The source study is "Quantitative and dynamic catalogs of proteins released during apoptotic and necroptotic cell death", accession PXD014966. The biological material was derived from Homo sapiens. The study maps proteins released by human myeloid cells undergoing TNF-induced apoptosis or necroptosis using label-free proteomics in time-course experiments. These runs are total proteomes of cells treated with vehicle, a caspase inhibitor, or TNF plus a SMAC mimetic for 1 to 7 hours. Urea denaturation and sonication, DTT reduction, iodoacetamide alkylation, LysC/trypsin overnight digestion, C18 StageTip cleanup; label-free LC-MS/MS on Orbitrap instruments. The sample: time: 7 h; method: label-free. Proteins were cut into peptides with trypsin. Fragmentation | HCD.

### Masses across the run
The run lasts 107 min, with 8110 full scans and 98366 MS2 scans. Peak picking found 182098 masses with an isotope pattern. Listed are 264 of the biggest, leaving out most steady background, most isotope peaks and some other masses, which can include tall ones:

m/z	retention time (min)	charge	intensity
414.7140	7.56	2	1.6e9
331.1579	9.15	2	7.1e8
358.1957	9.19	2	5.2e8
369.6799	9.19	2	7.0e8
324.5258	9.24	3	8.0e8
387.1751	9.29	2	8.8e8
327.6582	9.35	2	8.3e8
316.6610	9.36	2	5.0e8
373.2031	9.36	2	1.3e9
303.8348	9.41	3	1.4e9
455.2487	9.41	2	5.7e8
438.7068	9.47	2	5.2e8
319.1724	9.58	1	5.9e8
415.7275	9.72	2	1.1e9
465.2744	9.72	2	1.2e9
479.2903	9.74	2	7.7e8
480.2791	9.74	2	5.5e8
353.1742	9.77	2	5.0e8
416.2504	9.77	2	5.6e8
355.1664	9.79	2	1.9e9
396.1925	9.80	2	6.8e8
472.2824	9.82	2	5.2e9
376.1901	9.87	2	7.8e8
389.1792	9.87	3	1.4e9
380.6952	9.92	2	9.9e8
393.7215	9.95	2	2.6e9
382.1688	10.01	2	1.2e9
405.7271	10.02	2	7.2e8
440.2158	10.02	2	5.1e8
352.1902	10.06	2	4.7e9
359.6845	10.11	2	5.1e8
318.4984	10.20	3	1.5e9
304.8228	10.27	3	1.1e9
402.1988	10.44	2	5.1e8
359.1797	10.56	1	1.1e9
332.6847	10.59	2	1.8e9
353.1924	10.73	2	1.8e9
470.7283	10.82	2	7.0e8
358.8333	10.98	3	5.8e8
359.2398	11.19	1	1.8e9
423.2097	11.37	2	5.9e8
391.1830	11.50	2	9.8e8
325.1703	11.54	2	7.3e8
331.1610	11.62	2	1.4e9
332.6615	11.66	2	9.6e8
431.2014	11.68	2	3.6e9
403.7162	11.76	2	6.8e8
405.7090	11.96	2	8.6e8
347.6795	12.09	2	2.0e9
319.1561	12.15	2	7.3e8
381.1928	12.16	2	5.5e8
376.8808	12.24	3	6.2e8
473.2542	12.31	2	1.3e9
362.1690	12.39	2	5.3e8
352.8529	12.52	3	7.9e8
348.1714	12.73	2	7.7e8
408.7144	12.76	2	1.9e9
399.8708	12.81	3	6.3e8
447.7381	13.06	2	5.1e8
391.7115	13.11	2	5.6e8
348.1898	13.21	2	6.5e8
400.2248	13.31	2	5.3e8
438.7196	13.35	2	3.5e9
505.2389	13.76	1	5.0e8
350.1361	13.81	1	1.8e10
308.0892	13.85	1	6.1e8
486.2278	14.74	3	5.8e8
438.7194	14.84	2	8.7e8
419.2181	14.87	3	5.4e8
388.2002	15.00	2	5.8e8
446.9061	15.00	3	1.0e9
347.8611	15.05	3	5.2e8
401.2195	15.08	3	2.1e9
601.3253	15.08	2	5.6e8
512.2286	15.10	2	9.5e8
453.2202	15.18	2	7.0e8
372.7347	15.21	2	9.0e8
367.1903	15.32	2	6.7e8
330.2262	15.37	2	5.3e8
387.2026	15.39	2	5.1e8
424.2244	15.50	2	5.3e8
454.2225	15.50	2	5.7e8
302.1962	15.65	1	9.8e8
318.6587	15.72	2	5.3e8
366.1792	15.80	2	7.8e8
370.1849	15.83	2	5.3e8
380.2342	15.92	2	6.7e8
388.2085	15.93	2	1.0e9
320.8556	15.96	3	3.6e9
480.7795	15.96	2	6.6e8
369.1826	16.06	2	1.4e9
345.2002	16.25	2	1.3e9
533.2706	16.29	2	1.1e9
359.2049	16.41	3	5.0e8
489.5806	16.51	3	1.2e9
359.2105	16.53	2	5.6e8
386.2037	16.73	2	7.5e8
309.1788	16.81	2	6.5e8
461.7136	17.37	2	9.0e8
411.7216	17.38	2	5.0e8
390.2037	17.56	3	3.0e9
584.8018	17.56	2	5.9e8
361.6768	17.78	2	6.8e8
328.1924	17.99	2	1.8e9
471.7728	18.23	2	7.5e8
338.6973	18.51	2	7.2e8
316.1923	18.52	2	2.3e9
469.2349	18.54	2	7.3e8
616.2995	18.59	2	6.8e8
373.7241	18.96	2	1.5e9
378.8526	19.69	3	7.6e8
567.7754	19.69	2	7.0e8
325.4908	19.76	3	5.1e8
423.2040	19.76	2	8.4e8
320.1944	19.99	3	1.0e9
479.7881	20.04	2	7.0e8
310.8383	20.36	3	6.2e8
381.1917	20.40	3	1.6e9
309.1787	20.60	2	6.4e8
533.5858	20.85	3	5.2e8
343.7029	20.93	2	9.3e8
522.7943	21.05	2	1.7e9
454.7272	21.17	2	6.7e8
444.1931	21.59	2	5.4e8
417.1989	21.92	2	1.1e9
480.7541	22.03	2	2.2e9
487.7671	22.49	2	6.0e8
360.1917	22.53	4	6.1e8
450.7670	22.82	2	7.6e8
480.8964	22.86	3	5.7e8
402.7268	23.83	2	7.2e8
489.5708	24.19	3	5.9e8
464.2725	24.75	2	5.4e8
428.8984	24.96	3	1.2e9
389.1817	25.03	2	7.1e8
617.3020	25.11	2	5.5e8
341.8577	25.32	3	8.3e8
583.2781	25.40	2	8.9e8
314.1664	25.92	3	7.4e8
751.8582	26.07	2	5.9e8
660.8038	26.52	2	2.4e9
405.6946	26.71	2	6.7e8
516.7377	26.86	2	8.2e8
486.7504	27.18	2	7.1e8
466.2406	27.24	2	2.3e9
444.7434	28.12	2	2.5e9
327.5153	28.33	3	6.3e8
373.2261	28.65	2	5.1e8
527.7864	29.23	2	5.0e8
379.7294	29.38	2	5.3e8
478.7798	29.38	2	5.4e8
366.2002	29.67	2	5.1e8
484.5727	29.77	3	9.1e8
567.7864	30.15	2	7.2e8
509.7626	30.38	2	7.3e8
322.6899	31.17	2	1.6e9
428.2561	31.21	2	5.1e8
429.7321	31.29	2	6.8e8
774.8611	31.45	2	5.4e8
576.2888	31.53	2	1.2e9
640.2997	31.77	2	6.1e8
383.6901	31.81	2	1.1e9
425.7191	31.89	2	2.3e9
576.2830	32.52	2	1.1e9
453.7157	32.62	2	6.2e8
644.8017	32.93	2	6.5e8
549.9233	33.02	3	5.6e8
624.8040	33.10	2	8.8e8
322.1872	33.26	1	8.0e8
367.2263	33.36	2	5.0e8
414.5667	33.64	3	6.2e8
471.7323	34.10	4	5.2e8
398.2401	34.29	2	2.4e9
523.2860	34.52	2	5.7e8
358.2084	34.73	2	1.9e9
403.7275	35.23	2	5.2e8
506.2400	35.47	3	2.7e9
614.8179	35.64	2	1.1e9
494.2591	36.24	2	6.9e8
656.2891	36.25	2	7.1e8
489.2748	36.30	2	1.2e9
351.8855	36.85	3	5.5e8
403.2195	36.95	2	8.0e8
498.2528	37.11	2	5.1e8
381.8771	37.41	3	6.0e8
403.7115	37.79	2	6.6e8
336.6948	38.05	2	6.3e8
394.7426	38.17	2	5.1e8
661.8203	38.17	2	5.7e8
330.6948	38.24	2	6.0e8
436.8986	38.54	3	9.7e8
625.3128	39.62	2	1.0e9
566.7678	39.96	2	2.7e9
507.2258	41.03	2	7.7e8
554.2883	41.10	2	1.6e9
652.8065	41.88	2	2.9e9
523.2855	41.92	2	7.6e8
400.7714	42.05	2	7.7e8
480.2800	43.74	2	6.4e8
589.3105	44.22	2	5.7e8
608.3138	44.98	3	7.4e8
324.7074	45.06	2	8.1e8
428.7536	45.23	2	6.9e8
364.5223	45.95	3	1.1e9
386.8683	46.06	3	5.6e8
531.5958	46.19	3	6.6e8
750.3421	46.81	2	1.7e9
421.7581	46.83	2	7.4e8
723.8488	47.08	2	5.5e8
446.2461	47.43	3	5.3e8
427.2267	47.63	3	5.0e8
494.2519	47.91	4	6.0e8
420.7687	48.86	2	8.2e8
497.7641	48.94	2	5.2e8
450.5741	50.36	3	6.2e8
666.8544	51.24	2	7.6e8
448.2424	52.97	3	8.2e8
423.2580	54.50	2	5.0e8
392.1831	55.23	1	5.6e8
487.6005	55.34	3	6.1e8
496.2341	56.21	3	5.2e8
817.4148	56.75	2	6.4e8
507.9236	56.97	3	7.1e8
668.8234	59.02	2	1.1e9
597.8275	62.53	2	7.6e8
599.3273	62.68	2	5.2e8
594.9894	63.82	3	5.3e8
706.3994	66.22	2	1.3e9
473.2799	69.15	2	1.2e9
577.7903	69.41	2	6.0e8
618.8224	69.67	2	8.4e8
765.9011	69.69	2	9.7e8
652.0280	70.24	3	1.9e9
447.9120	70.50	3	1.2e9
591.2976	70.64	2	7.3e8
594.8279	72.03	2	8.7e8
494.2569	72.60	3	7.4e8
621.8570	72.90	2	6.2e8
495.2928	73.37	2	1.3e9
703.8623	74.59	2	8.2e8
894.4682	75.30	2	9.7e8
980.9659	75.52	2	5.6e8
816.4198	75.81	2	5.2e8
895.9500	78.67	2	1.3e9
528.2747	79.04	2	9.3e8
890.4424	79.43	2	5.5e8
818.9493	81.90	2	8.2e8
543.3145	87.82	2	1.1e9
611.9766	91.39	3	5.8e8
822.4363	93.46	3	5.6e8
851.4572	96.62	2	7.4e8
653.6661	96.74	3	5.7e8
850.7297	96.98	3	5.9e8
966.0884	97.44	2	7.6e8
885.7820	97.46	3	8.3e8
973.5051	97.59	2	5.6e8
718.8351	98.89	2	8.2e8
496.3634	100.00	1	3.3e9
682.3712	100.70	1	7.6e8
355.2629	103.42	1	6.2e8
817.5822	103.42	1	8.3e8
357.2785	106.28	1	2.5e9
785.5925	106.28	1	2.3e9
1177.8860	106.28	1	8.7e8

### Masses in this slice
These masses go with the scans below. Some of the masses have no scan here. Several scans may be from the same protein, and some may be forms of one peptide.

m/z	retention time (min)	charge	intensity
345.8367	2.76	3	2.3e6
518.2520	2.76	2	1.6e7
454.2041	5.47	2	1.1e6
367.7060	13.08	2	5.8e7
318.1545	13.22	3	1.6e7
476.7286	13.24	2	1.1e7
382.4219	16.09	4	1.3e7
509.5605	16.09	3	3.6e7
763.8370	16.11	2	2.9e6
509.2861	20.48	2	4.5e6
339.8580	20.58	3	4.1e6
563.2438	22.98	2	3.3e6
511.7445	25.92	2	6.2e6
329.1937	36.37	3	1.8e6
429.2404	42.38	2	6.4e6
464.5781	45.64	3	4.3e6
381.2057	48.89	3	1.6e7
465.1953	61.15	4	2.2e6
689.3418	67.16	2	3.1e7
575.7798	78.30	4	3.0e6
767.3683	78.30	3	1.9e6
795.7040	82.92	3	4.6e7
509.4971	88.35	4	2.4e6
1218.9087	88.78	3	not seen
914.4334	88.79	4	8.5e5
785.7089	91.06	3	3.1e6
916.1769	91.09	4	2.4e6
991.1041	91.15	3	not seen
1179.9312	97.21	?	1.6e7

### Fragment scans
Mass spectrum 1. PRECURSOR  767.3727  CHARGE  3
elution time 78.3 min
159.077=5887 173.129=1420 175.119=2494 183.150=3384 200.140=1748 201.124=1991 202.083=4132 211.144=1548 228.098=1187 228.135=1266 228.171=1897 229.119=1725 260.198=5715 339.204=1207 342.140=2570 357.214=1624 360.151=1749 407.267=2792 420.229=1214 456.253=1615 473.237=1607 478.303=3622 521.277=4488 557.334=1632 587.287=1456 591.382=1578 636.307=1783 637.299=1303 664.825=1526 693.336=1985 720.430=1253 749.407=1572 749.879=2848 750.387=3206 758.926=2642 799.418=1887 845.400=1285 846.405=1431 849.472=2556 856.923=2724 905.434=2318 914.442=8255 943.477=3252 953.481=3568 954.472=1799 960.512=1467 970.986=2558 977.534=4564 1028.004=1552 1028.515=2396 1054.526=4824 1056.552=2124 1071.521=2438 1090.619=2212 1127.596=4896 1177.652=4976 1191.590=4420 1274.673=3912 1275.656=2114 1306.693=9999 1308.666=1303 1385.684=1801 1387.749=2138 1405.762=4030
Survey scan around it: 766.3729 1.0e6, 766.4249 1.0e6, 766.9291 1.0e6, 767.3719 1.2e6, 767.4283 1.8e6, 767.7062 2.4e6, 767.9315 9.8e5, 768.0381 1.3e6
Annotated peaks: y16^2 (914.442), b2 (159.077), y2 (260.198), y9 (1054.526), y4 (521.277), y10 (1191.590), int. SN (202.083), y8 (953.481), y13^2 13C (750.387), y13^2 (749.879), y15^2 (856.923), b4-H2O (342.140), y17^2 (970.986), y19^2 (1071.521), y18^2 13C (1028.515), y16-H2O^2 (905.434), int. ID-CO (201.124), y12^2 (693.336), y14^2 (799.418), y5 (636.307), b4 (360.151), int. NI-CO (200.140), int. ID (229.119), b5 (473.237), y18^2 (1028.004), y11^2 (664.825), y10-H2O^2 (587.287), int. NI (228.135), y3 (420.229), b3-H2O (228.098)
Ranked matches:
- SASNIDDVLGHHTGFLDTC(+57.02)LK, probability 99%
Source protein: Gamma-tubulin complex component 2 (TUBGCP2, Q9BSJ2)
Likely also present: KVESLQEEIAFLK, 2+, precursor 767.43. Ions: b2 (228.171), b3 (357.214), y3 (407.267), y4 (478.303), b5 (557.334), y6 (720.430), y7 (849.472), b8 (943.477), y8 (977.534), y9 (1090.619), b10 (1127.596), y10 (1177.652), b11 (1274.673), y11 (1306.693), b12 (1387.749), y12 (1405.762)

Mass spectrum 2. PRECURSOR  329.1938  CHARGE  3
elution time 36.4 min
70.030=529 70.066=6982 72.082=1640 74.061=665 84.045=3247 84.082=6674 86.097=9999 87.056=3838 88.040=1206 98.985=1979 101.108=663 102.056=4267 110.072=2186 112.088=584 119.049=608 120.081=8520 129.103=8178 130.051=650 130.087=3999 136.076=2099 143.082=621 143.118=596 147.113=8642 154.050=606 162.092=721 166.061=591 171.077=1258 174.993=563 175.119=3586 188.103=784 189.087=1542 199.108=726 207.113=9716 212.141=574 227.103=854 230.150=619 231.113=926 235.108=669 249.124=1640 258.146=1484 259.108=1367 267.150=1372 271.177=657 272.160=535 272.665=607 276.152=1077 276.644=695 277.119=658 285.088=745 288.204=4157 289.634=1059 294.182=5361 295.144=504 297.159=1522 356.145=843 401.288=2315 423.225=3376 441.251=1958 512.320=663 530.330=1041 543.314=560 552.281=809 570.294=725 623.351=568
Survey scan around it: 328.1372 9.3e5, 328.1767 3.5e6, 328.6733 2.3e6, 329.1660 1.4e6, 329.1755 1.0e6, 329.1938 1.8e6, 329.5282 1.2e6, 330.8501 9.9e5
Annotated peaks: imm L/I (86.097), imm P (70.066), imm K-NH3 (84.082), imm E (102.056), y2 (288.204), y1 (175.119), imm E-H2O (84.045), y3 (401.288), y4 (530.330), int. PEE (356.145), imm T (74.061), y4-H2O (512.320), a1 (101.108), y2-NH3 (271.177), b2 (230.150), imm R-NH3 (112.088), b2-H2O (212.141)
Ranked matches:
- KTPEELLR, probability 99%
Source protein: Charged multivesicular body protein 2a (CHMP2A, O43633)

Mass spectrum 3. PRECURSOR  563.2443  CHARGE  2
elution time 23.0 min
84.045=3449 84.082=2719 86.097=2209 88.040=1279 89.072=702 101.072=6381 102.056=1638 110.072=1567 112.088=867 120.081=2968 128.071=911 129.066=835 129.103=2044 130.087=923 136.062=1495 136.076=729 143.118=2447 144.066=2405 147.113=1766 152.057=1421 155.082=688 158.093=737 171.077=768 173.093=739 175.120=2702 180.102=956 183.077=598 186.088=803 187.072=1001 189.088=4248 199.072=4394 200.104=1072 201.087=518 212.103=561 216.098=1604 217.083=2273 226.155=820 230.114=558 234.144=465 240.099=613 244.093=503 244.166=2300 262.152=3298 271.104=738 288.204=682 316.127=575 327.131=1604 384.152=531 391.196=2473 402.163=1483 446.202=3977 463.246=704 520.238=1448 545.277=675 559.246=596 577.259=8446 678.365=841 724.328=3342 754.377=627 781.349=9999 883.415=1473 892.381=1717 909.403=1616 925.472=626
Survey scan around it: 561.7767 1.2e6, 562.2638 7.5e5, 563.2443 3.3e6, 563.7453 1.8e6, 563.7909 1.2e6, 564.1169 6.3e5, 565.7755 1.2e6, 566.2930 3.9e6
Annotated peaks: y7 (781.349), y5 (577.259), imm Q (101.072), b2-H2O (199.072), a2 (189.088), y8-H2O^2 (446.202), imm E-H2O (84.045), y6 (724.328), y2 (262.152), imm F (120.081), y1 (175.120), y3 (391.196), b2 (217.083), y8-NH3 (892.381), imm E (102.056), y8 (909.403), b3-H2O (327.131), b4 (402.163), y4 (520.238), a1 (88.040), int. GE (187.072), imm R-NH3 (112.088), int. QG (186.088), y1-NH3 (158.093), y5-H2O (559.246), int. TQ-H2O (212.103), int. TQ (230.114), b4-H2O (384.152)
Ranked matches:
- DTQGFGEESR, probability 99%
Source protein: Small integral membrane protein 7 (SMIM7, Q9BQ49)

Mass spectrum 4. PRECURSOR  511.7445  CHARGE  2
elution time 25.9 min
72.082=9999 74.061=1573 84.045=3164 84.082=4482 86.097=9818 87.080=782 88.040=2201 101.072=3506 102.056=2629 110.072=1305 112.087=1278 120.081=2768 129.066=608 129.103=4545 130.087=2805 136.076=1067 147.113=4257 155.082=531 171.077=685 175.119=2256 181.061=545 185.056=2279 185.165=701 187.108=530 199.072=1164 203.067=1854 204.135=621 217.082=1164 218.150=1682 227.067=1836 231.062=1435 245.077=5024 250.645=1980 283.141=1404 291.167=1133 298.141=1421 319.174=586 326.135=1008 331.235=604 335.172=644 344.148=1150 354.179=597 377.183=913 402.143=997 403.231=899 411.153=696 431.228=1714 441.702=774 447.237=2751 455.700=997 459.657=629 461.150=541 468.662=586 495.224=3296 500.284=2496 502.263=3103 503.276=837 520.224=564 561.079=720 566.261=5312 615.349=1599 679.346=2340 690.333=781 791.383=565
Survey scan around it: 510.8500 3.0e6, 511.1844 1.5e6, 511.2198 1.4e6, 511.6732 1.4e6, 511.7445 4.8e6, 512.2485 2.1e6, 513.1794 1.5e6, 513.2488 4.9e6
Annotated peaks: imm V (72.082), imm L/I (86.097), y6 (566.261), b2 (245.077), y1-H2O (129.103), imm K-NH3 (84.082), y1 (147.113), int. AG-CO (101.072), y5 (495.224), imm E-H2O (84.045), y6-CH4SO (502.263), y1-NH3 (130.087), a1 (102.056), y7 (679.346), imm D (88.040), b2-H2O (227.067), y5-CH4SO (431.228), y7-CH4SO (615.349), a2 (217.082), b3 (344.148), y3 (291.167), b3-H2O (326.135), y2 (204.135), int. AG (129.066), y2-NH3 (187.108)
Ranked matches:
- EDVLAGM(+15.99)SGK, probability 99%
Source protein: DNA topoisomerase 2-beta (TOP2B, Q02880)

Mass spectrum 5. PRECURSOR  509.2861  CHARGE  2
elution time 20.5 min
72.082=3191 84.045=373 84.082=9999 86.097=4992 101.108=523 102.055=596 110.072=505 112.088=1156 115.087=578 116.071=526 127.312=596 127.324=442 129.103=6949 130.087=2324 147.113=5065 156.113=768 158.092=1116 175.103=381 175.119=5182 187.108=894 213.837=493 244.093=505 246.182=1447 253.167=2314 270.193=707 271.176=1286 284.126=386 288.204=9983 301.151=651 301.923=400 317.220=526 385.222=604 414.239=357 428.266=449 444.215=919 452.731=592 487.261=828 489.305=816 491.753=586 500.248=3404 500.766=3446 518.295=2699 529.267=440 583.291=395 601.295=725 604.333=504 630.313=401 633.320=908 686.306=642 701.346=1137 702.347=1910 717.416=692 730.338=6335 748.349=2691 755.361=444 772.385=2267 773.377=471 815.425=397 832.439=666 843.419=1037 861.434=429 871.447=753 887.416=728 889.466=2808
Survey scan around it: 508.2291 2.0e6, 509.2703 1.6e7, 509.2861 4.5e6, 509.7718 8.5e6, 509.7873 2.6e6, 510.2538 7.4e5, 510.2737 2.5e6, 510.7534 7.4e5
Annotated peaks: imm K-NH3 (84.082), y1-H2O (129.103), y1 (147.113), imm L/I (86.097), prec-NH3^2 (500.766), imm V (72.082), y9 (889.466), y1-NH3 (130.087), b8 (772.385), y2 (246.182), b7 (701.346), y5 (489.305), b9 (871.447), y7 (717.416), y8 (832.439), b3 (301.151), y3 (317.220), a1 (101.108), y6 (604.333), b8-NH3 (755.361), b5 (529.267), b6 (630.313), y8-NH3 (815.425), b3-NH3 (284.126), b4 (414.239)
Ranked matches:
- KGDLDTAAVK, probability 90%
Source protein: DNA topoisomerase 2-beta (TOP2B, Q02880)
Likely also present: LRDDTELR, 2+, precursor 509.27. Ions: y1 (175.119), b2 (270.193), y2 (288.204), b3 (385.222), b4 (500.248), y4 (518.295), b5 (601.295), y5 (633.320), b6 (730.338), y6 (748.349), b7 (843.419)

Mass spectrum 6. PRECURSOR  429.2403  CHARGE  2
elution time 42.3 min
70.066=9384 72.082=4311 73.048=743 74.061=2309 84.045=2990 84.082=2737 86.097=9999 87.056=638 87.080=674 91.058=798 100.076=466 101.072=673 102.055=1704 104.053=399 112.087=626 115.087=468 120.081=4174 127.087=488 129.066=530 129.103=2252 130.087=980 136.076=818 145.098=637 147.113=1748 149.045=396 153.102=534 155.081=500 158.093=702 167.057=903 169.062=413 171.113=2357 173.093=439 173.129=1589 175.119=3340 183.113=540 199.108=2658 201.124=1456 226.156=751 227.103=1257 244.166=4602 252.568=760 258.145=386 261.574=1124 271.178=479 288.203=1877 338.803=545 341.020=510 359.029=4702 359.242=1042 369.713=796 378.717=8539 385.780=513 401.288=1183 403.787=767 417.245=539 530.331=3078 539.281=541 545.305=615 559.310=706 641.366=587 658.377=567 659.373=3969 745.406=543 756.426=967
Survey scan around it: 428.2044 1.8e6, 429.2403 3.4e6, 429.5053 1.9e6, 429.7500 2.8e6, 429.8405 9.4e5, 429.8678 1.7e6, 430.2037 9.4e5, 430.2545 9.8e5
Compared with scan 2, the neutral mass is about 128.09 Da lighter. The peaks in common include scan 2's y1, y2, y3 and y4.
Annotated peaks: imm L/I (86.097), imm P (70.066), y6^2 (378.717), y5 (659.373), y1 (175.119), y4 (530.331), imm E-H2O (84.045), b2 (199.108), a2 (171.113), a1 (74.061), y2 (288.203), imm E (102.055), int. PE (227.103), y3 (401.288), y6 (756.426), y6-H2O^2 (369.713), y1-NH3 (158.093), imm R-NH3 (112.087), y5-H2O (641.366), y2-NH3 (271.178)
Ranked matches:
- TPEELLR, probability 99%
Source protein: Charged multivesicular body protein 2a (CHMP2A, O43633)

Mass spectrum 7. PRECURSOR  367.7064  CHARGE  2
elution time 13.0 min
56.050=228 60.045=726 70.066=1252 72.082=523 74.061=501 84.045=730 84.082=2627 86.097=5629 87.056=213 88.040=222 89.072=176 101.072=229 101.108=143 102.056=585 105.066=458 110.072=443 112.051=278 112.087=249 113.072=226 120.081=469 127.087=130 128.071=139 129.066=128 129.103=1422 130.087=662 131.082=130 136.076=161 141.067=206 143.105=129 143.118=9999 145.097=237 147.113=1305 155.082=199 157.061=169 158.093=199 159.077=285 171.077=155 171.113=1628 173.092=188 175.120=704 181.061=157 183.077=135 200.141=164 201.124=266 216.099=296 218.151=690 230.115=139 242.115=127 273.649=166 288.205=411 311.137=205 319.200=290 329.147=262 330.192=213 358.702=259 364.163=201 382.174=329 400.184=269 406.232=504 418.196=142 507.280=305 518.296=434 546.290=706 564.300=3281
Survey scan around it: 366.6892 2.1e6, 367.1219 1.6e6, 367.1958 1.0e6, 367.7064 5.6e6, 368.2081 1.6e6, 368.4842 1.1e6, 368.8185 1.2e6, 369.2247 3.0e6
Annotated peaks: a2 (143.118), imm L/I (86.097), y6 (564.300), imm K-NH3 (84.082), b2 (171.113), y1-H2O (129.103), y1 (147.113), imm S (60.045), y6-H2O (546.290), y2 (218.151), y1-NH3 (130.087), y4 (406.232), imm T (74.061), y5 (507.280), y3 (319.200), int. GT (159.077), y2-NH3 (201.124), prec-H2O^2 (358.702), int. TA-CO (145.097), y7-H2O^2 (330.192), int. GT-H2O (141.067), int. TA-H2O (155.082), int. TA (173.092), y6-H2O^2 (273.649), a3 (200.141), imm K (101.108), int. GT-CO (131.082)
Ranked matches:
- GLGTSTAK, probability 99%
Source protein: DNA topoisomerase 2-beta (TOP2B, Q02880)

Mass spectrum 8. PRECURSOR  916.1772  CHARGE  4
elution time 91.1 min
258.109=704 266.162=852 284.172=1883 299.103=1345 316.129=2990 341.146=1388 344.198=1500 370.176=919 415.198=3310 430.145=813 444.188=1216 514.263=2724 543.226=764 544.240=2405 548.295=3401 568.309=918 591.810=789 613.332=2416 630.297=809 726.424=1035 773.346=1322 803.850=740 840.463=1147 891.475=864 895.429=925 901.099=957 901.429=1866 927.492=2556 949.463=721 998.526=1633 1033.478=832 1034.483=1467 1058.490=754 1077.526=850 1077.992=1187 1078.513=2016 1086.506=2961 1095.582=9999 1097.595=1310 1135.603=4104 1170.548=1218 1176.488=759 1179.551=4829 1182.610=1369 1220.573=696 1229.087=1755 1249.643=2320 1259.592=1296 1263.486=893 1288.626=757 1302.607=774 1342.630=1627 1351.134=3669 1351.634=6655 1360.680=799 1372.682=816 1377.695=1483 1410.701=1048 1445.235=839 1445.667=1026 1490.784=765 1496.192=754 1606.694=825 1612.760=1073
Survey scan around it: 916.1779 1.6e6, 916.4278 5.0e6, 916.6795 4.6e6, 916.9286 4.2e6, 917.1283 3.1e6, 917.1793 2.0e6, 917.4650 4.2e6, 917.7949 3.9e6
Annotated peaks: y10 (1095.582), y24^2 13C (1351.634), y21^2 (1179.551), y24^2 (1351.134), y10^2 (548.295), b3 (415.198), int. WE (316.129), y20^2 (1086.506), y4 (514.263), y8 (927.492), y5 (613.332), b4 (544.240), y2 (284.172), y24^3 13C (901.429), y22^2 (1229.087), y9 (998.526), y24-NH3^2 (1342.630), int. PFV (344.198), y11 (1182.610), b6 (773.346), y21-H2O^2 (1170.548), int. WEQ (444.188), y20-NH3^2 (1077.992), y7 (840.463), y15 (1612.760), y13 (1410.701), y6 (726.424), y24^3 (901.099), int. NSPA (370.176), y2-H2O (266.162), y11^2 (591.810), y23^2 (1302.607), b9 (1058.490), int. EQ (258.109), y22-NH3^2 (1220.573)
Ranked matches:
- DLWEQTSTPFVWGTTHYSDNNSPASNIVTEHK, probability 99%
Source protein: Gametocyte-specific factor 1 (GTSF1, Q8WW33)

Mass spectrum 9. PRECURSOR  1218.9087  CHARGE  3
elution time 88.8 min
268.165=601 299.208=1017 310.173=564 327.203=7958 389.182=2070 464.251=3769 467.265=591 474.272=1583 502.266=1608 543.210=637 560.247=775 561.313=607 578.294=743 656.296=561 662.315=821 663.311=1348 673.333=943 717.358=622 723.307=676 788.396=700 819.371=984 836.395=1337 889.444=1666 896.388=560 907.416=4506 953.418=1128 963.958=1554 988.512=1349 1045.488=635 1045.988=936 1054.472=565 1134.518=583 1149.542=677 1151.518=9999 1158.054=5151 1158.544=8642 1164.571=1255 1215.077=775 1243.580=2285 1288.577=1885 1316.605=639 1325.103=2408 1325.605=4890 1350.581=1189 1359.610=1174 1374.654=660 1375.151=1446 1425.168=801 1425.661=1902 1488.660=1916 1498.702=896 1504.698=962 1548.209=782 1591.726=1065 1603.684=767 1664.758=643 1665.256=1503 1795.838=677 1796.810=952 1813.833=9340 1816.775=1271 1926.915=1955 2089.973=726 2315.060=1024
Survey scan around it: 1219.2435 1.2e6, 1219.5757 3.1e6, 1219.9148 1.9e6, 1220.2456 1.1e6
Annotated peaks: y11 (1151.518), y17 (1813.833), b3 (327.203), y21^2 (1158.054), y24^2 13C (1325.605), y17^2 (907.416), y4 (464.251), y24^2 (1325.103), y23^2 (1243.580), int. PQY (389.182), y18 (1926.915), y14 (1488.660), y26^2 13C (1425.661), y12 (1288.577), b9-H2O (889.444), int. PQYL (502.266), b4 (474.272), y18^2 (963.958), y31^2 13C (1665.256), y25^2 13C (1375.151), b10-H2O (988.512), int. PLDEAH (663.311), y13 (1359.610), y9 (953.418), y21 (2315.060), a3 (299.208), y17-NH3 (1796.810), y19^2 13C (1045.988), y6-NH3 (662.315), y26^2 (1425.168), y22^2 (1215.077), y15 (1603.684), y5 (578.294), y19 (2089.973), b8-H2O (788.396), y21-NH3^2 (1149.542), y25^2 (1374.654), y31^2 (1664.758), y24-NH3^2 (1316.605), y19^2 (1045.488), b7-H2O (717.358), b5 (561.313), y10 (1054.472), b3-NH3 (310.173), y8 (896.388)
Ranked matches:
- NLVFSSSATVYGNPQYLPLDEAHPTGGC(+57.02)TNPYGK, probability 99%
Source protein: UDP-glucose 4-epimerase (GALE, Q14376)

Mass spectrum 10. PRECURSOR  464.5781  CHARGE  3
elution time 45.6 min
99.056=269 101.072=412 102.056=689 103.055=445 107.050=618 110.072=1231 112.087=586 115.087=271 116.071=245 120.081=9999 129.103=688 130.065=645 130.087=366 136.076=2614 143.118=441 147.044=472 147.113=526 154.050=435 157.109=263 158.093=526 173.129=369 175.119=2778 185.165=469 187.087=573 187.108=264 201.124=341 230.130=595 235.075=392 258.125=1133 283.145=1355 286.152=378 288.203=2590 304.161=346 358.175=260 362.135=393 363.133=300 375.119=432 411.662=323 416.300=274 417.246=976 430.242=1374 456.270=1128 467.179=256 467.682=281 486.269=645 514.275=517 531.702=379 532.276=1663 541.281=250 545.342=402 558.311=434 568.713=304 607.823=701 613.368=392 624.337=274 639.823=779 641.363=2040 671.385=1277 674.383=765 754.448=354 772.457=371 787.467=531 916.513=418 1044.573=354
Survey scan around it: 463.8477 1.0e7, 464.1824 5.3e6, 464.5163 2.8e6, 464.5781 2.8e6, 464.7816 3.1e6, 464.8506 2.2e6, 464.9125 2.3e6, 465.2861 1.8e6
Annotated peaks: y10^2 (639.823), y5 (674.383), y10-CH4SO^2 (607.823), imm E (102.056), y1-H2O (129.103), imm R-NH3 (112.087), y6 (787.467), y1 (147.113), y8-NH3^2 (514.275), y7 (916.513), imm Q (101.072), y4 (545.342), a2 (173.129), y1-NH3 (130.087), y8 (1044.573), b2 (201.124), y3 (416.300)
Ranked matches:
- ISM(+15.99)QELEELRK, probability 90%
Source protein: Gamma-tubulin complex component 2 (TUBGCP2, Q9BSJ2)
Likely also present: RELLELR, 2+, precursor 464.78. Ions: y1 (175.119), b2 (286.152), y2 (288.203), y3 (417.246), b5 (641.363), b6 (754.448), y6 (772.457)

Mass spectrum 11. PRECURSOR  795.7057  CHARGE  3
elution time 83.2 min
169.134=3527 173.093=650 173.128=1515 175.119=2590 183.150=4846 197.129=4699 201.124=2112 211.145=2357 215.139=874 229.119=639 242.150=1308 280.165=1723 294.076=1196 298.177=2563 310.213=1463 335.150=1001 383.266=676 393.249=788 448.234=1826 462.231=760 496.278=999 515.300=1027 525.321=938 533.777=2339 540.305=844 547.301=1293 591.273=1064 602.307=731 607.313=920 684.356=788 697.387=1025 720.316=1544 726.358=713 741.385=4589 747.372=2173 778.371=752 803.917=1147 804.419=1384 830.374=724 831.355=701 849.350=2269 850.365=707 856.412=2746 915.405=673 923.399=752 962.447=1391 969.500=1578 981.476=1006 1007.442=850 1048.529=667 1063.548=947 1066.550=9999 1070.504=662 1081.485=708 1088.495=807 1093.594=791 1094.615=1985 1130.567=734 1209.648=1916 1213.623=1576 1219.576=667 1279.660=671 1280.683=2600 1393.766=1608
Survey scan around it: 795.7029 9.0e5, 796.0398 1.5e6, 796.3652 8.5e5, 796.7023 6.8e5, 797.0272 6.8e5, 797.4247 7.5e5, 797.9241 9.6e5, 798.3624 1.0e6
Annotated peaks: y9 (1066.550), a2 (183.150), y6 (741.385), y7 (856.412), y1 (175.119), b3 (298.177), b2 (211.145), y9^2 (533.777), int. LS (201.124), y3 (448.234), b3-H2O (280.165), y8 (969.500), y10 (1213.623), int. LS-CO (173.128), y4 (547.301), y2 (335.150), y10^2 (607.313), b5 (540.305), b4-H2O (393.249), y5 (684.356), y16^2 (923.399), y14^2 (830.374), y9-H2O (1048.529), int. LD (229.119)
Ranked matches:
- PLSIEADDNGC(+57.02)FPLDGHVLC(+57.02)R, probability 90%
Source protein: Zyxin (ZYX, Q15942)

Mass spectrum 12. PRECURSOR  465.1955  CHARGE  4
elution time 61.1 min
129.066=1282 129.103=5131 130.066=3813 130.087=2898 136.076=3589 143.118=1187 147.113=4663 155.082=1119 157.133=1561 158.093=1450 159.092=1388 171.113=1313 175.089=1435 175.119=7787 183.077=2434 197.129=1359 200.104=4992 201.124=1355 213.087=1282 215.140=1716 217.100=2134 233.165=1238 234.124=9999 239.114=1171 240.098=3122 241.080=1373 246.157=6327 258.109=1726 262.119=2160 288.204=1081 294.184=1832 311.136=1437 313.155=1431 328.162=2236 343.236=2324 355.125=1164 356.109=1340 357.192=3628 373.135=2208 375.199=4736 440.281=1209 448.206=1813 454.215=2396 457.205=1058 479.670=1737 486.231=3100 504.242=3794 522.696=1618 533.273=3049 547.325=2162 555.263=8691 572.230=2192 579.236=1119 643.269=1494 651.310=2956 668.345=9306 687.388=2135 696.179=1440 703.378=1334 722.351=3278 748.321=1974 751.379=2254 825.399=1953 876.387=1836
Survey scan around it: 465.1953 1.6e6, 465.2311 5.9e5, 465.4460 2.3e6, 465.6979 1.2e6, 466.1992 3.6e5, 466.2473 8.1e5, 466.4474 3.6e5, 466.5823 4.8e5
Annotated peaks: y1 (175.119), y2 (246.157), b2 (200.104), y3 (375.199), y4 (504.242), y3-H2O (357.192), y6 (722.351), y4-H2O (486.231), y5 (651.310), b2-NH3 (183.077), b3 (328.162), y1-NH3 (158.093), b6 (696.179), b3-NH3 (311.136), b4 (457.205)
Ranked matches:
- AQQEDALAQQAFEEAR with an iron(III) ion in place of three protons (+52.911 Da); the site is not settled, probability 90%
Source protein: Core-binding factor subunit beta (CBFB, Q13951)

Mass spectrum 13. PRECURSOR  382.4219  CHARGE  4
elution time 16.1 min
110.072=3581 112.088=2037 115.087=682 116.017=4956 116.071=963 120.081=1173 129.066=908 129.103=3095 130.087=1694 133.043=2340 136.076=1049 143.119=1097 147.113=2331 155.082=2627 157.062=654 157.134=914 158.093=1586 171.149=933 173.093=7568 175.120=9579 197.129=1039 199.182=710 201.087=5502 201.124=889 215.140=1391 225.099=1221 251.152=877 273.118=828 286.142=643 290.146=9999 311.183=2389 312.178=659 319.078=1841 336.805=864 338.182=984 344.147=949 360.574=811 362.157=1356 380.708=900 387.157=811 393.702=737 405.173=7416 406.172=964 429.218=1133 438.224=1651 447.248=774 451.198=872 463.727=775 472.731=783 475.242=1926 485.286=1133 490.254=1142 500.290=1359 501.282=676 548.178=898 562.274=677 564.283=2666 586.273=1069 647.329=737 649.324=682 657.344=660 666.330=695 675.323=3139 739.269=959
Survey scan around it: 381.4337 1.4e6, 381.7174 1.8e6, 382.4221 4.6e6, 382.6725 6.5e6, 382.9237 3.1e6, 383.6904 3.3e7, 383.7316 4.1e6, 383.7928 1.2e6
Annotated peaks: y2 (290.146), y1 (175.120), a2 (173.093), y3 (405.173), b2 (201.087), imm H (110.072), b6 (675.323), imm C(cam) (133.043), imm R-NH3 (112.088), int. ISHH (475.242), b8^2 (438.224), y1-NH3 (158.093), int. SHH (362.157), int. SH (225.099), b8-H2O^2 (429.218), int. ISH (338.182), y6 (739.269), int. SHH-H2O (344.147), y4-NH3 (548.178), int. IS (201.124), int. HI (251.152), y2-NH3 (273.118), b9-H2O^2 (472.731), a6 (647.329)
Ranked matches:
- AEISHHISSC(+57.02)DDR, probability 99%
Source protein: Gametocyte-specific factor 1 (GTSF1, Q8WW33)

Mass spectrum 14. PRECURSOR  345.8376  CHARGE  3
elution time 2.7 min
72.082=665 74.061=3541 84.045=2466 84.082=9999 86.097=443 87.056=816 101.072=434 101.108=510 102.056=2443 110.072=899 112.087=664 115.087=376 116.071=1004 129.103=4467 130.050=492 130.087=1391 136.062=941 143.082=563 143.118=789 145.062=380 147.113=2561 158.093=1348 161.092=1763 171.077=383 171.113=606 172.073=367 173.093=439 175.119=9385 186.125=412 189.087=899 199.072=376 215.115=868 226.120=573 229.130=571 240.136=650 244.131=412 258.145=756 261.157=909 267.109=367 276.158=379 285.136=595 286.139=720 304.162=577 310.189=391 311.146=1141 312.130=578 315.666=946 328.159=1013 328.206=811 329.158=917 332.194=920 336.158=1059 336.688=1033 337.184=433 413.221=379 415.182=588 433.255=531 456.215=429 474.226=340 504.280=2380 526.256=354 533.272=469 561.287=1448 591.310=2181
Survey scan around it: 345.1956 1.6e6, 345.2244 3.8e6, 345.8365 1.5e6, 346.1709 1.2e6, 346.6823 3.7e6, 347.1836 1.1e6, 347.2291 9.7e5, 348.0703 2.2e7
Annotated peaks: imm K-NH3 (84.082), y1-H2O (129.103), y1^2 (74.061), y1 (147.113), imm E-H2O (84.045), imm E (102.056), y1-NH3 (130.087), y3 (332.194), y2 (261.157), imm N (87.056), b2 (258.145), b2-H2O (240.136), a1 (101.108), b4-H2O (456.215), y2-NH3 (244.131), b4 (474.226)
Ranked matches:
- KEESETANK, probability 98%
Source protein: DNA topoisomerase 2-beta (TOP2B, Q02880)

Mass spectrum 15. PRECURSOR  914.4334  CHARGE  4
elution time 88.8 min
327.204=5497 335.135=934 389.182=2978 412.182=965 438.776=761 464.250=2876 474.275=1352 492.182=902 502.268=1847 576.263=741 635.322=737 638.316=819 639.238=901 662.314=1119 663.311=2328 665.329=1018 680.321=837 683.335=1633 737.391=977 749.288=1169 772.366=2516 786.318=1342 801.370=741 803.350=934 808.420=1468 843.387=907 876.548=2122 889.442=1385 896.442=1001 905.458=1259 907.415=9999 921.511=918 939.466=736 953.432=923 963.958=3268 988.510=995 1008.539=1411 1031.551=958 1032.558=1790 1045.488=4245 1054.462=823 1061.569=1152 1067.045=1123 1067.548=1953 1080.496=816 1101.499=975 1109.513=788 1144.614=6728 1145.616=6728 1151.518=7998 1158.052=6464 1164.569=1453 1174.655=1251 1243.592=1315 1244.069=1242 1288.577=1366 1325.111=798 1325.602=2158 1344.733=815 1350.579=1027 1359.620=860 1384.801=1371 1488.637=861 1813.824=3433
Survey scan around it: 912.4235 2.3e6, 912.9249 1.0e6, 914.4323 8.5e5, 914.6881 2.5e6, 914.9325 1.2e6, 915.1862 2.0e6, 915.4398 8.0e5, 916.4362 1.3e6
Same neutral mass as scan 9, in a different charge state and at about the same time. Shared peaks include scan 9's y14, y17, y17^2, y18^2, y19^2, y21^2, y23^2 and y24^2.
Annotated peaks: y17^2 (907.415), y11 (1151.518), y21^2 (1158.052), b3 (327.204), y19^2 (1045.488), y17 (1813.824), y18^2 (963.958), int. PQY (389.182), y4 (464.250), y21^3 (772.366), int. PLDEAH (663.311), y24^2 13C (1325.602), int. PQYL (502.268), b9-H2O (889.442), y12 (1288.577), b4 (474.275), y23^2 (1243.592), y6-NH3 (662.314), b10-H2O (988.510), int. YGN (335.135), y9 (953.432), y14 (1488.637), y13 (1359.620), y13^2 (680.321), y10 (1054.462), y24^2 (1325.111), y20^2 (1109.513), y11^2 (576.263)
Ranked matches:
- NLVFSSSATVYGNPQYLPLDEAHPTGGC(+57.02)TNPYGK, probability 90%
Source protein: UDP-glucose 4-epimerase (GALE, Q14376)

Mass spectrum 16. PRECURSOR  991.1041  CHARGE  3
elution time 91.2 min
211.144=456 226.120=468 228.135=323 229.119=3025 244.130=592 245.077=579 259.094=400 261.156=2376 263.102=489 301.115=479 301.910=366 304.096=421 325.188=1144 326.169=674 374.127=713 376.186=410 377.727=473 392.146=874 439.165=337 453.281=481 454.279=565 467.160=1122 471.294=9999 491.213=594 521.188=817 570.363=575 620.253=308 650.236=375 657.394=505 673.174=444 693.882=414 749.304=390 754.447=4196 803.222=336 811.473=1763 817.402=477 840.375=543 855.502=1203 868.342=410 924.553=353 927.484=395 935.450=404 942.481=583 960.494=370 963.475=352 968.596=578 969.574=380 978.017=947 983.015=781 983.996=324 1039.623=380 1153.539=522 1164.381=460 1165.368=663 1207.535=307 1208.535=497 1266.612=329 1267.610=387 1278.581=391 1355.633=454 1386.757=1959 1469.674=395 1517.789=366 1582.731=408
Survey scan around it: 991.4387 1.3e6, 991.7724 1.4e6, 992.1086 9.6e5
Annotated peaks: y4 (471.294), y7 (754.447), b2 (229.119), y2 (261.156), y8 (855.502), int. PIN (325.188), int. EFD (392.146), int. PVE (326.169), b4 (491.213), y2-NH3 (244.130), y9 (968.596), y5 (570.363), y6 (657.394), int. FD (263.102), y4-H2O (453.281), y7^2 (377.727), int. GAP (226.120), b10 (1164.381), int. PI (211.144), b5 (673.174), b3 (376.186), int. EE (259.094), y10 (1039.623), int. IN (228.135)
Ranked matches:
- VEFDEEFSGAPVEGAGEEALTPSVPINK with an iron(III) ion in place of three protons (+52.911 Da) (unlocalised), probability 40%
Source protein: DNA topoisomerase 2-beta (TOP2B, Q02880), if the peptide is right

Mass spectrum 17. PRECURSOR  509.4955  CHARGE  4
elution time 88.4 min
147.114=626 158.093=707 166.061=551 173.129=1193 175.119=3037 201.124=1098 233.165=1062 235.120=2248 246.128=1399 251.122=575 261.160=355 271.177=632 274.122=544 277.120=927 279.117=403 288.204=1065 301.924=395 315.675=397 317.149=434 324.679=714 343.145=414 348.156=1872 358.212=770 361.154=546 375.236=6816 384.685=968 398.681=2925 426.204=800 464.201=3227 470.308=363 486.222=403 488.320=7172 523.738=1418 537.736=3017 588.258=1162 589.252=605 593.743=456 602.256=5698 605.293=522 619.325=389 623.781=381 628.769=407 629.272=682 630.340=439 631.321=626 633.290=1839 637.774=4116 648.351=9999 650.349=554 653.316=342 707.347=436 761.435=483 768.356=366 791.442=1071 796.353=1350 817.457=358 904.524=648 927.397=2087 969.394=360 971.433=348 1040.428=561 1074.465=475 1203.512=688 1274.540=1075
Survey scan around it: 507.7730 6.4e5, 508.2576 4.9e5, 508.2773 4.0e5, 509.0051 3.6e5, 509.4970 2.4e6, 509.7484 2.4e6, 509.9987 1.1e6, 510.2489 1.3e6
Annotated peaks: y5 (648.351), y4 (488.320), y3 (375.236), b9^2 (602.256), b10^2 (637.774), b7^2 (464.201), y1 (175.119), b8^2 (537.736), b6^2 (398.681), b2 (235.120), b7 (927.397), int. FEA (348.156), b5 (633.290), int. IC(+57.02)-CO (246.128), b6 (796.353), int. LS-CO (173.129), int. LS (201.124), b10 (1274.540), y2 (288.204), int. FE (277.120), y3-NH3 (358.212), y5^2 (324.679), y1-NH3 (158.093), b9 (1203.512), y2-NH3 (271.177), y5-NH3 (631.321), int. MF-CO (251.122), int. C(+57.02)LS (361.154), int. IC(+57.02) (274.122), a5 (605.293), y6 (761.435), b8 (1074.465), b9-NH3^2 (593.743), y5-H2O (630.340), b5^2 (317.149), int. C(+57.02)LS-H2O (343.145), b10-H2O^2 (628.769), int. MF (279.117), y5-H2O^2 (315.675), a6 (768.356), y4-H2O (470.308)
Ranked matches:
- PHFNHYMFEAIC(+57.02)LSIR, probability 99%
Source protein: Exportin-2 (CSE1L, P55060)

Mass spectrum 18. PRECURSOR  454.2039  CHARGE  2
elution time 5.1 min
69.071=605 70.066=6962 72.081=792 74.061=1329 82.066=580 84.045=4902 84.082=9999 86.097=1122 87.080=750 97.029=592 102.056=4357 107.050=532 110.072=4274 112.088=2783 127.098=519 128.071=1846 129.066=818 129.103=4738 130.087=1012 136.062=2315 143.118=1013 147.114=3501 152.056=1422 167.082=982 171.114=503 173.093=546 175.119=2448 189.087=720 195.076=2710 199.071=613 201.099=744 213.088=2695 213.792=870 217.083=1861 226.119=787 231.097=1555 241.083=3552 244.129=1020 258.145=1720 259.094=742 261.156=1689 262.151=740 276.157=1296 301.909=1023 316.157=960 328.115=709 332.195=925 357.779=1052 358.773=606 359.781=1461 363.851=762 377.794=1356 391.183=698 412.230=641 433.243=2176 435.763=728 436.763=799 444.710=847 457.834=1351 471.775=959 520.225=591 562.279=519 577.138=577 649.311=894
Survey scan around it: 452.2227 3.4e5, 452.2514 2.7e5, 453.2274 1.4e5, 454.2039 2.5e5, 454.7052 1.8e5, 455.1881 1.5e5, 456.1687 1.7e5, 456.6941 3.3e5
Relative to scan 14, this peptide measures about 128.10 Da lighter. Shared peaks include that scan's y1, y2 and y3.
Annotated peaks: imm K-NH3 (84.082), imm E-H2O (84.045), y1-H2O (129.103), a1 (102.056), b2-H2O (241.083), y1 (147.114), y4 (433.243), y2 (261.156), a2 (231.097), imm T (74.061), y2-NH3 (244.129), y1-NH3 (130.087), y6-H2O^2 (316.157), y3 (332.195), y6 (649.311), b2 (259.094), b3-H2O (328.115), y5 (562.279)
Ranked matches:
- EESETANK, probability 99%
Source protein: DNA topoisomerase 2-beta (TOP2B, Q02880)

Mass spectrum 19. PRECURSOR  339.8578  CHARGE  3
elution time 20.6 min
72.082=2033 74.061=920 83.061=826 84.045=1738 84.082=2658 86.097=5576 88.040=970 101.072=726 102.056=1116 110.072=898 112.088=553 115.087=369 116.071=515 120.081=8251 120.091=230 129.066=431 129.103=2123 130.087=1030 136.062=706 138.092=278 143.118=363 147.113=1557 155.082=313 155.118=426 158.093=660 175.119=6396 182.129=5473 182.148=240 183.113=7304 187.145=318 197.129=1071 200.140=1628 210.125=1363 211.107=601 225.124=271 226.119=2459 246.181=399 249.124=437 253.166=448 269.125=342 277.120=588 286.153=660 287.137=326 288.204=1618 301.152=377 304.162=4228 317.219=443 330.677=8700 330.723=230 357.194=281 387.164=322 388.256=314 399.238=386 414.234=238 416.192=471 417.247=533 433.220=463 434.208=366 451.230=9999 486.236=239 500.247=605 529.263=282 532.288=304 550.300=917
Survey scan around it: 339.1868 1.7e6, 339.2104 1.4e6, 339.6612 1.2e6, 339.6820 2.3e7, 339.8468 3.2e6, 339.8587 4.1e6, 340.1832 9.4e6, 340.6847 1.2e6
Same neutral mass as scan 5, in a different charge state and at about the same time. The peaks in common include that scan's b3, b4, b5, y1, y2 and y3.
Annotated peaks: imm L/I (86.097), imm K-NH3 (84.082), y1-H2O (129.103), imm V (72.082), y1 (147.113), y1-NH3 (130.087), imm D (88.040), y1^2 (74.061), y3 (317.219), y2 (246.181), b3 (301.152), y4 (388.256), b5 (529.263), b4 (414.234)
Ranked matches:
- KGDLDTAAVK, probability 90%
Source protein: DNA topoisomerase 2-beta (TOP2B, Q02880)

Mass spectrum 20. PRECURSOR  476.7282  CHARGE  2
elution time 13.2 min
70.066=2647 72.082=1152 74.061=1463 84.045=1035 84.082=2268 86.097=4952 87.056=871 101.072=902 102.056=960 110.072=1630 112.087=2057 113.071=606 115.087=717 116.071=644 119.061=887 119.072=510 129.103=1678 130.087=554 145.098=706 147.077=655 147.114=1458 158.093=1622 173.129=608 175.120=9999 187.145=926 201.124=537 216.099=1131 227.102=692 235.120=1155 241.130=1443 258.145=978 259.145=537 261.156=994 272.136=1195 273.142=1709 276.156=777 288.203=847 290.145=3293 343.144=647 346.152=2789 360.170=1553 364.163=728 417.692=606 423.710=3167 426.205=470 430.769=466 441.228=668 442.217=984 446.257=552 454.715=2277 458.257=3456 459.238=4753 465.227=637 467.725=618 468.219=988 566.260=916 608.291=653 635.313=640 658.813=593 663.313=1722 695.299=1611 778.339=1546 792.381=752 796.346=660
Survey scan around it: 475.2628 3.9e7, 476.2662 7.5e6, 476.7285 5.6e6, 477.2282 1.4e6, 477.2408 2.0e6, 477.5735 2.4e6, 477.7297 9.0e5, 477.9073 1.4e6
Annotated peaks: y1 (175.120), y2 (290.145), imm R-NH3 (112.087), b5 (663.313), y1-NH3 (158.093), y5 (695.299), b6 (778.339), a1 (74.061), b2-NH3 (241.130), y2-H2O (272.136), imm E-H2O (84.045), prec-NH3^2 (468.219), imm E (102.056), y4 (566.260), a5 (635.313), prec-H2O^2 (467.725), y6-NH3^2 (417.692), y6^2 (426.205)
Ranked matches:
- TREFEDR, probability 99%
Source protein: Core-binding factor subunit beta (CBFB, Q13951)

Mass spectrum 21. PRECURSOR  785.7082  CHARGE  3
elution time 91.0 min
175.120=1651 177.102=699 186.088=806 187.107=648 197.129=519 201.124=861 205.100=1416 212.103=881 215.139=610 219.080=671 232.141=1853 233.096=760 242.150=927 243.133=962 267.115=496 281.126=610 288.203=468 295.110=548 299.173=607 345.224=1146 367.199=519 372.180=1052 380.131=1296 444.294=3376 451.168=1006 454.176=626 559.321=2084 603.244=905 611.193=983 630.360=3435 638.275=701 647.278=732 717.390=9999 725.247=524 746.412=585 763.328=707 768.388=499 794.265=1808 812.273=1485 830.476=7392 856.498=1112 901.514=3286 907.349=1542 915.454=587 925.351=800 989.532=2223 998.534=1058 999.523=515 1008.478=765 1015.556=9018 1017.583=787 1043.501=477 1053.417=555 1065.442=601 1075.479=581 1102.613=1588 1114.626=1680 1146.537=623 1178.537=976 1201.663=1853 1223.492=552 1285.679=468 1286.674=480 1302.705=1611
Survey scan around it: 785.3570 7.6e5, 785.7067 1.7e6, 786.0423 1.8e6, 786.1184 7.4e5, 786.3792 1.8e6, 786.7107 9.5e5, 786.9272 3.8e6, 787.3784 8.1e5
Annotated peaks: y7 (717.390), y10 (1015.556), y8 (830.476), y6 (630.360), y4 (444.294), y9 (901.514), y5 (559.321), y2 (232.141), y12 (1201.663), b8-H2O (794.265), y11 (1114.626), y1 (175.120), y13 (1302.705), b9-H2O (907.349), b8 (812.273), a2 (205.100), b3 (380.131), y3 (345.224), y10-NH3 (998.534), b4 (451.168), b5 (611.193), int. IQ (242.150), int. SI (201.124), int. NA (186.088), b9 (925.351), b2 (233.096), int. M(+15.99)A (219.080), int. SV (187.107), int. NAL (299.173), b10 (1053.417), b12-H2O (1223.492), b7 (725.247), y13-NH3 13C (1286.674), y13-NH3 (1285.679)
Ranked matches:
- TMM(+15.99)AC(+57.02)GGSIQTSVNALSADVLGR, probability 90%
- TM(+15.99)MAC(+57.02)GGSIQTSVNALSADVLGR, probability 5%
Source protein: T-complex protein 1 subunit eta (CCT7, Q99832)

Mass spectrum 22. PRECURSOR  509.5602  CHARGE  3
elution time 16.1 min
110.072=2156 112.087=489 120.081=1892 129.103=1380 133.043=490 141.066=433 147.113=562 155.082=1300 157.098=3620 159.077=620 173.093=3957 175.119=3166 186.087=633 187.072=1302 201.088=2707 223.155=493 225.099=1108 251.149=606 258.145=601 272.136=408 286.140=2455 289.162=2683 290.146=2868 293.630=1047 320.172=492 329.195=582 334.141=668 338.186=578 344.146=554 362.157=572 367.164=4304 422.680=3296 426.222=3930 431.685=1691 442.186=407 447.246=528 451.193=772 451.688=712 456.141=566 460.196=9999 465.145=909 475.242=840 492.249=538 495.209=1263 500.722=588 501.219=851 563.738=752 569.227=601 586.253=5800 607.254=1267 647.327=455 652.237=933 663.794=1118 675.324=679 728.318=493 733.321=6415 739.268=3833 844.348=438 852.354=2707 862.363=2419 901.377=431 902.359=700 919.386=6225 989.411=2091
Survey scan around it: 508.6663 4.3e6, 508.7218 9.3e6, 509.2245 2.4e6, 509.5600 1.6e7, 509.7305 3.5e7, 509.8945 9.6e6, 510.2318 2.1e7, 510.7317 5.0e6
Same neutral mass as scan 13, in a different charge state and at about the same time. The peaks in common include that scan's b2, b6, y1, y2 and y6.
Annotated peaks: a2 (173.093), y6 (739.268), y1 (175.119), y2 (290.146), b2 (201.088), y7 (852.354), imm H (110.072), y8 (989.411), y10^2 (607.254), y8^2 (495.209), y11^2 (663.794), y5 (652.237), int. ISHH (475.242), y9^2 (563.738), b6 (675.324), int. SHH (362.157), int. SHH-H2O (344.146), y12^2 (728.318), imm C(cam) (133.043), imm R-NH3 (112.087), a6 (647.327), y2-H2O (272.136)
Ranked matches:
- AEISHHISSC(+57.02)DDR, probability 99%
Source protein: Gametocyte-specific factor 1 (GTSF1, Q8WW33)
Likely also present: VGEFC(+57.02)HNR, 2+, precursor 509.73. Ions: b2 (157.098), b3 (286.140), y2 (289.162), y3 (426.222), y4 (586.253), y5 (733.321), y6 (862.363), y7 (919.386)

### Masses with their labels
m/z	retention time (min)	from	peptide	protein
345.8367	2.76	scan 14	KEESETANK	TOP2B
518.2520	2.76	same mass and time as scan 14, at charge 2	KEESETANK	TOP2B
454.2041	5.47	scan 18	EESETANK	TOP2B
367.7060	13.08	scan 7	GLGTSTAK	TOP2B
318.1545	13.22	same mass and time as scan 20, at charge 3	TREFEDR	CBFB
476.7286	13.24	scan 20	TREFEDR	CBFB
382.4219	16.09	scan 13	AEISHHISSC(+57.02)DDR	GTSF1
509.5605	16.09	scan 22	AEISHHISSC(+57.02)DDR	GTSF1
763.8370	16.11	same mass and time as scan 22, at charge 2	AEISHHISSC(+57.02)DDR	GTSF1
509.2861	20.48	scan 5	KGDLDTAAVK	TOP2B
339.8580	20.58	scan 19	KGDLDTAAVK	TOP2B
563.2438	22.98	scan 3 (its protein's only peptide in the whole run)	DTQGFGEESR	SMIM7 (rests on one peptide)
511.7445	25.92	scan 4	EDVLAGM(+15.99)SGK	TOP2B
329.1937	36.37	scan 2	KTPEELLR	CHMP2A
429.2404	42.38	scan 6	TPEELLR	CHMP2A
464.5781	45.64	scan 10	ISM(+15.99)QELEELRK	TUBGCP2
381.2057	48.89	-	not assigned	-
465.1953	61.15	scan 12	AQQEDALAQQAFEEAR and an iron(III) ion in place of three protons (+52.911 Da), position not fixed by the fragments	CBFB
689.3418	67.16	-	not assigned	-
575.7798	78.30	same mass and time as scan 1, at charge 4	SASNIDDVLGHHTGFLDTC(+57.02)LK	TUBGCP2
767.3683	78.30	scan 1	SASNIDDVLGHHTGFLDTC(+57.02)LK	TUBGCP2
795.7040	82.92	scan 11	PLSIEADDNGC(+57.02)FPLDGHVLC(+57.02)R	ZYX
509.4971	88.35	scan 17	PHFNHYMFEAIC(+57.02)LSIR	CSE1L
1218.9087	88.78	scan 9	NLVFSSSATVYGNPQYLPLDEAHPTGGC(+57.02)TNPYGK	GALE
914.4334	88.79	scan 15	NLVFSSSATVYGNPQYLPLDEAHPTGGC(+57.02)TNPYGK	GALE
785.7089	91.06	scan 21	TMM(+15.99)AC(+57.02)GGSIQTSVNALSADVLGR (site uncertain)	CCT7
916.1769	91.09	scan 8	DLWEQTSTPFVWGTTHYSDNNSPASNIVTEHK	GTSF1
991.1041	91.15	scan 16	VEFDEEFSGAPVEGAGEEALTPSVPINK plus an iron(III) ion in place of three protons (+52.911 Da), site not determined (only a guess)	TOP2B, if the peptide is right
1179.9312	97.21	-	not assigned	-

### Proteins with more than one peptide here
- Scans 1 and 10: 2 peptides of Gamma-tubulin complex component 2 (TUBGCP2, Q9BSJ2). These scans cover residues 129-139 and 715-735 of its 902 residues.
- Scans 2 and 6: 2 peptides of Charged multivesicular body protein 2a (CHMP2A, O43633). These scans cover residues 9-16 of its 222 residues.
- Scans 4, 5, 7, 14, 18 and 19: 5 peptides of DNA topoisomerase 2-beta (TOP2B, Q02880). These scans cover residues 34-42, 636-643, 1205-1214 and 1262-1271 of its 1626 residues. Scan 16 may belong here too.
- Scans 8, 13 and 22: 2 peptides of Gametocyte-specific factor 1 (GTSF1, Q8WW33). These scans cover residues 62-74 and 110-141 of its 167 residues.
- Scans 12 and 20: 2 peptides of Core-binding factor subunit beta (CBFB, Q13951). These scans cover residues 132-147 and 150-156 of its 182 residues.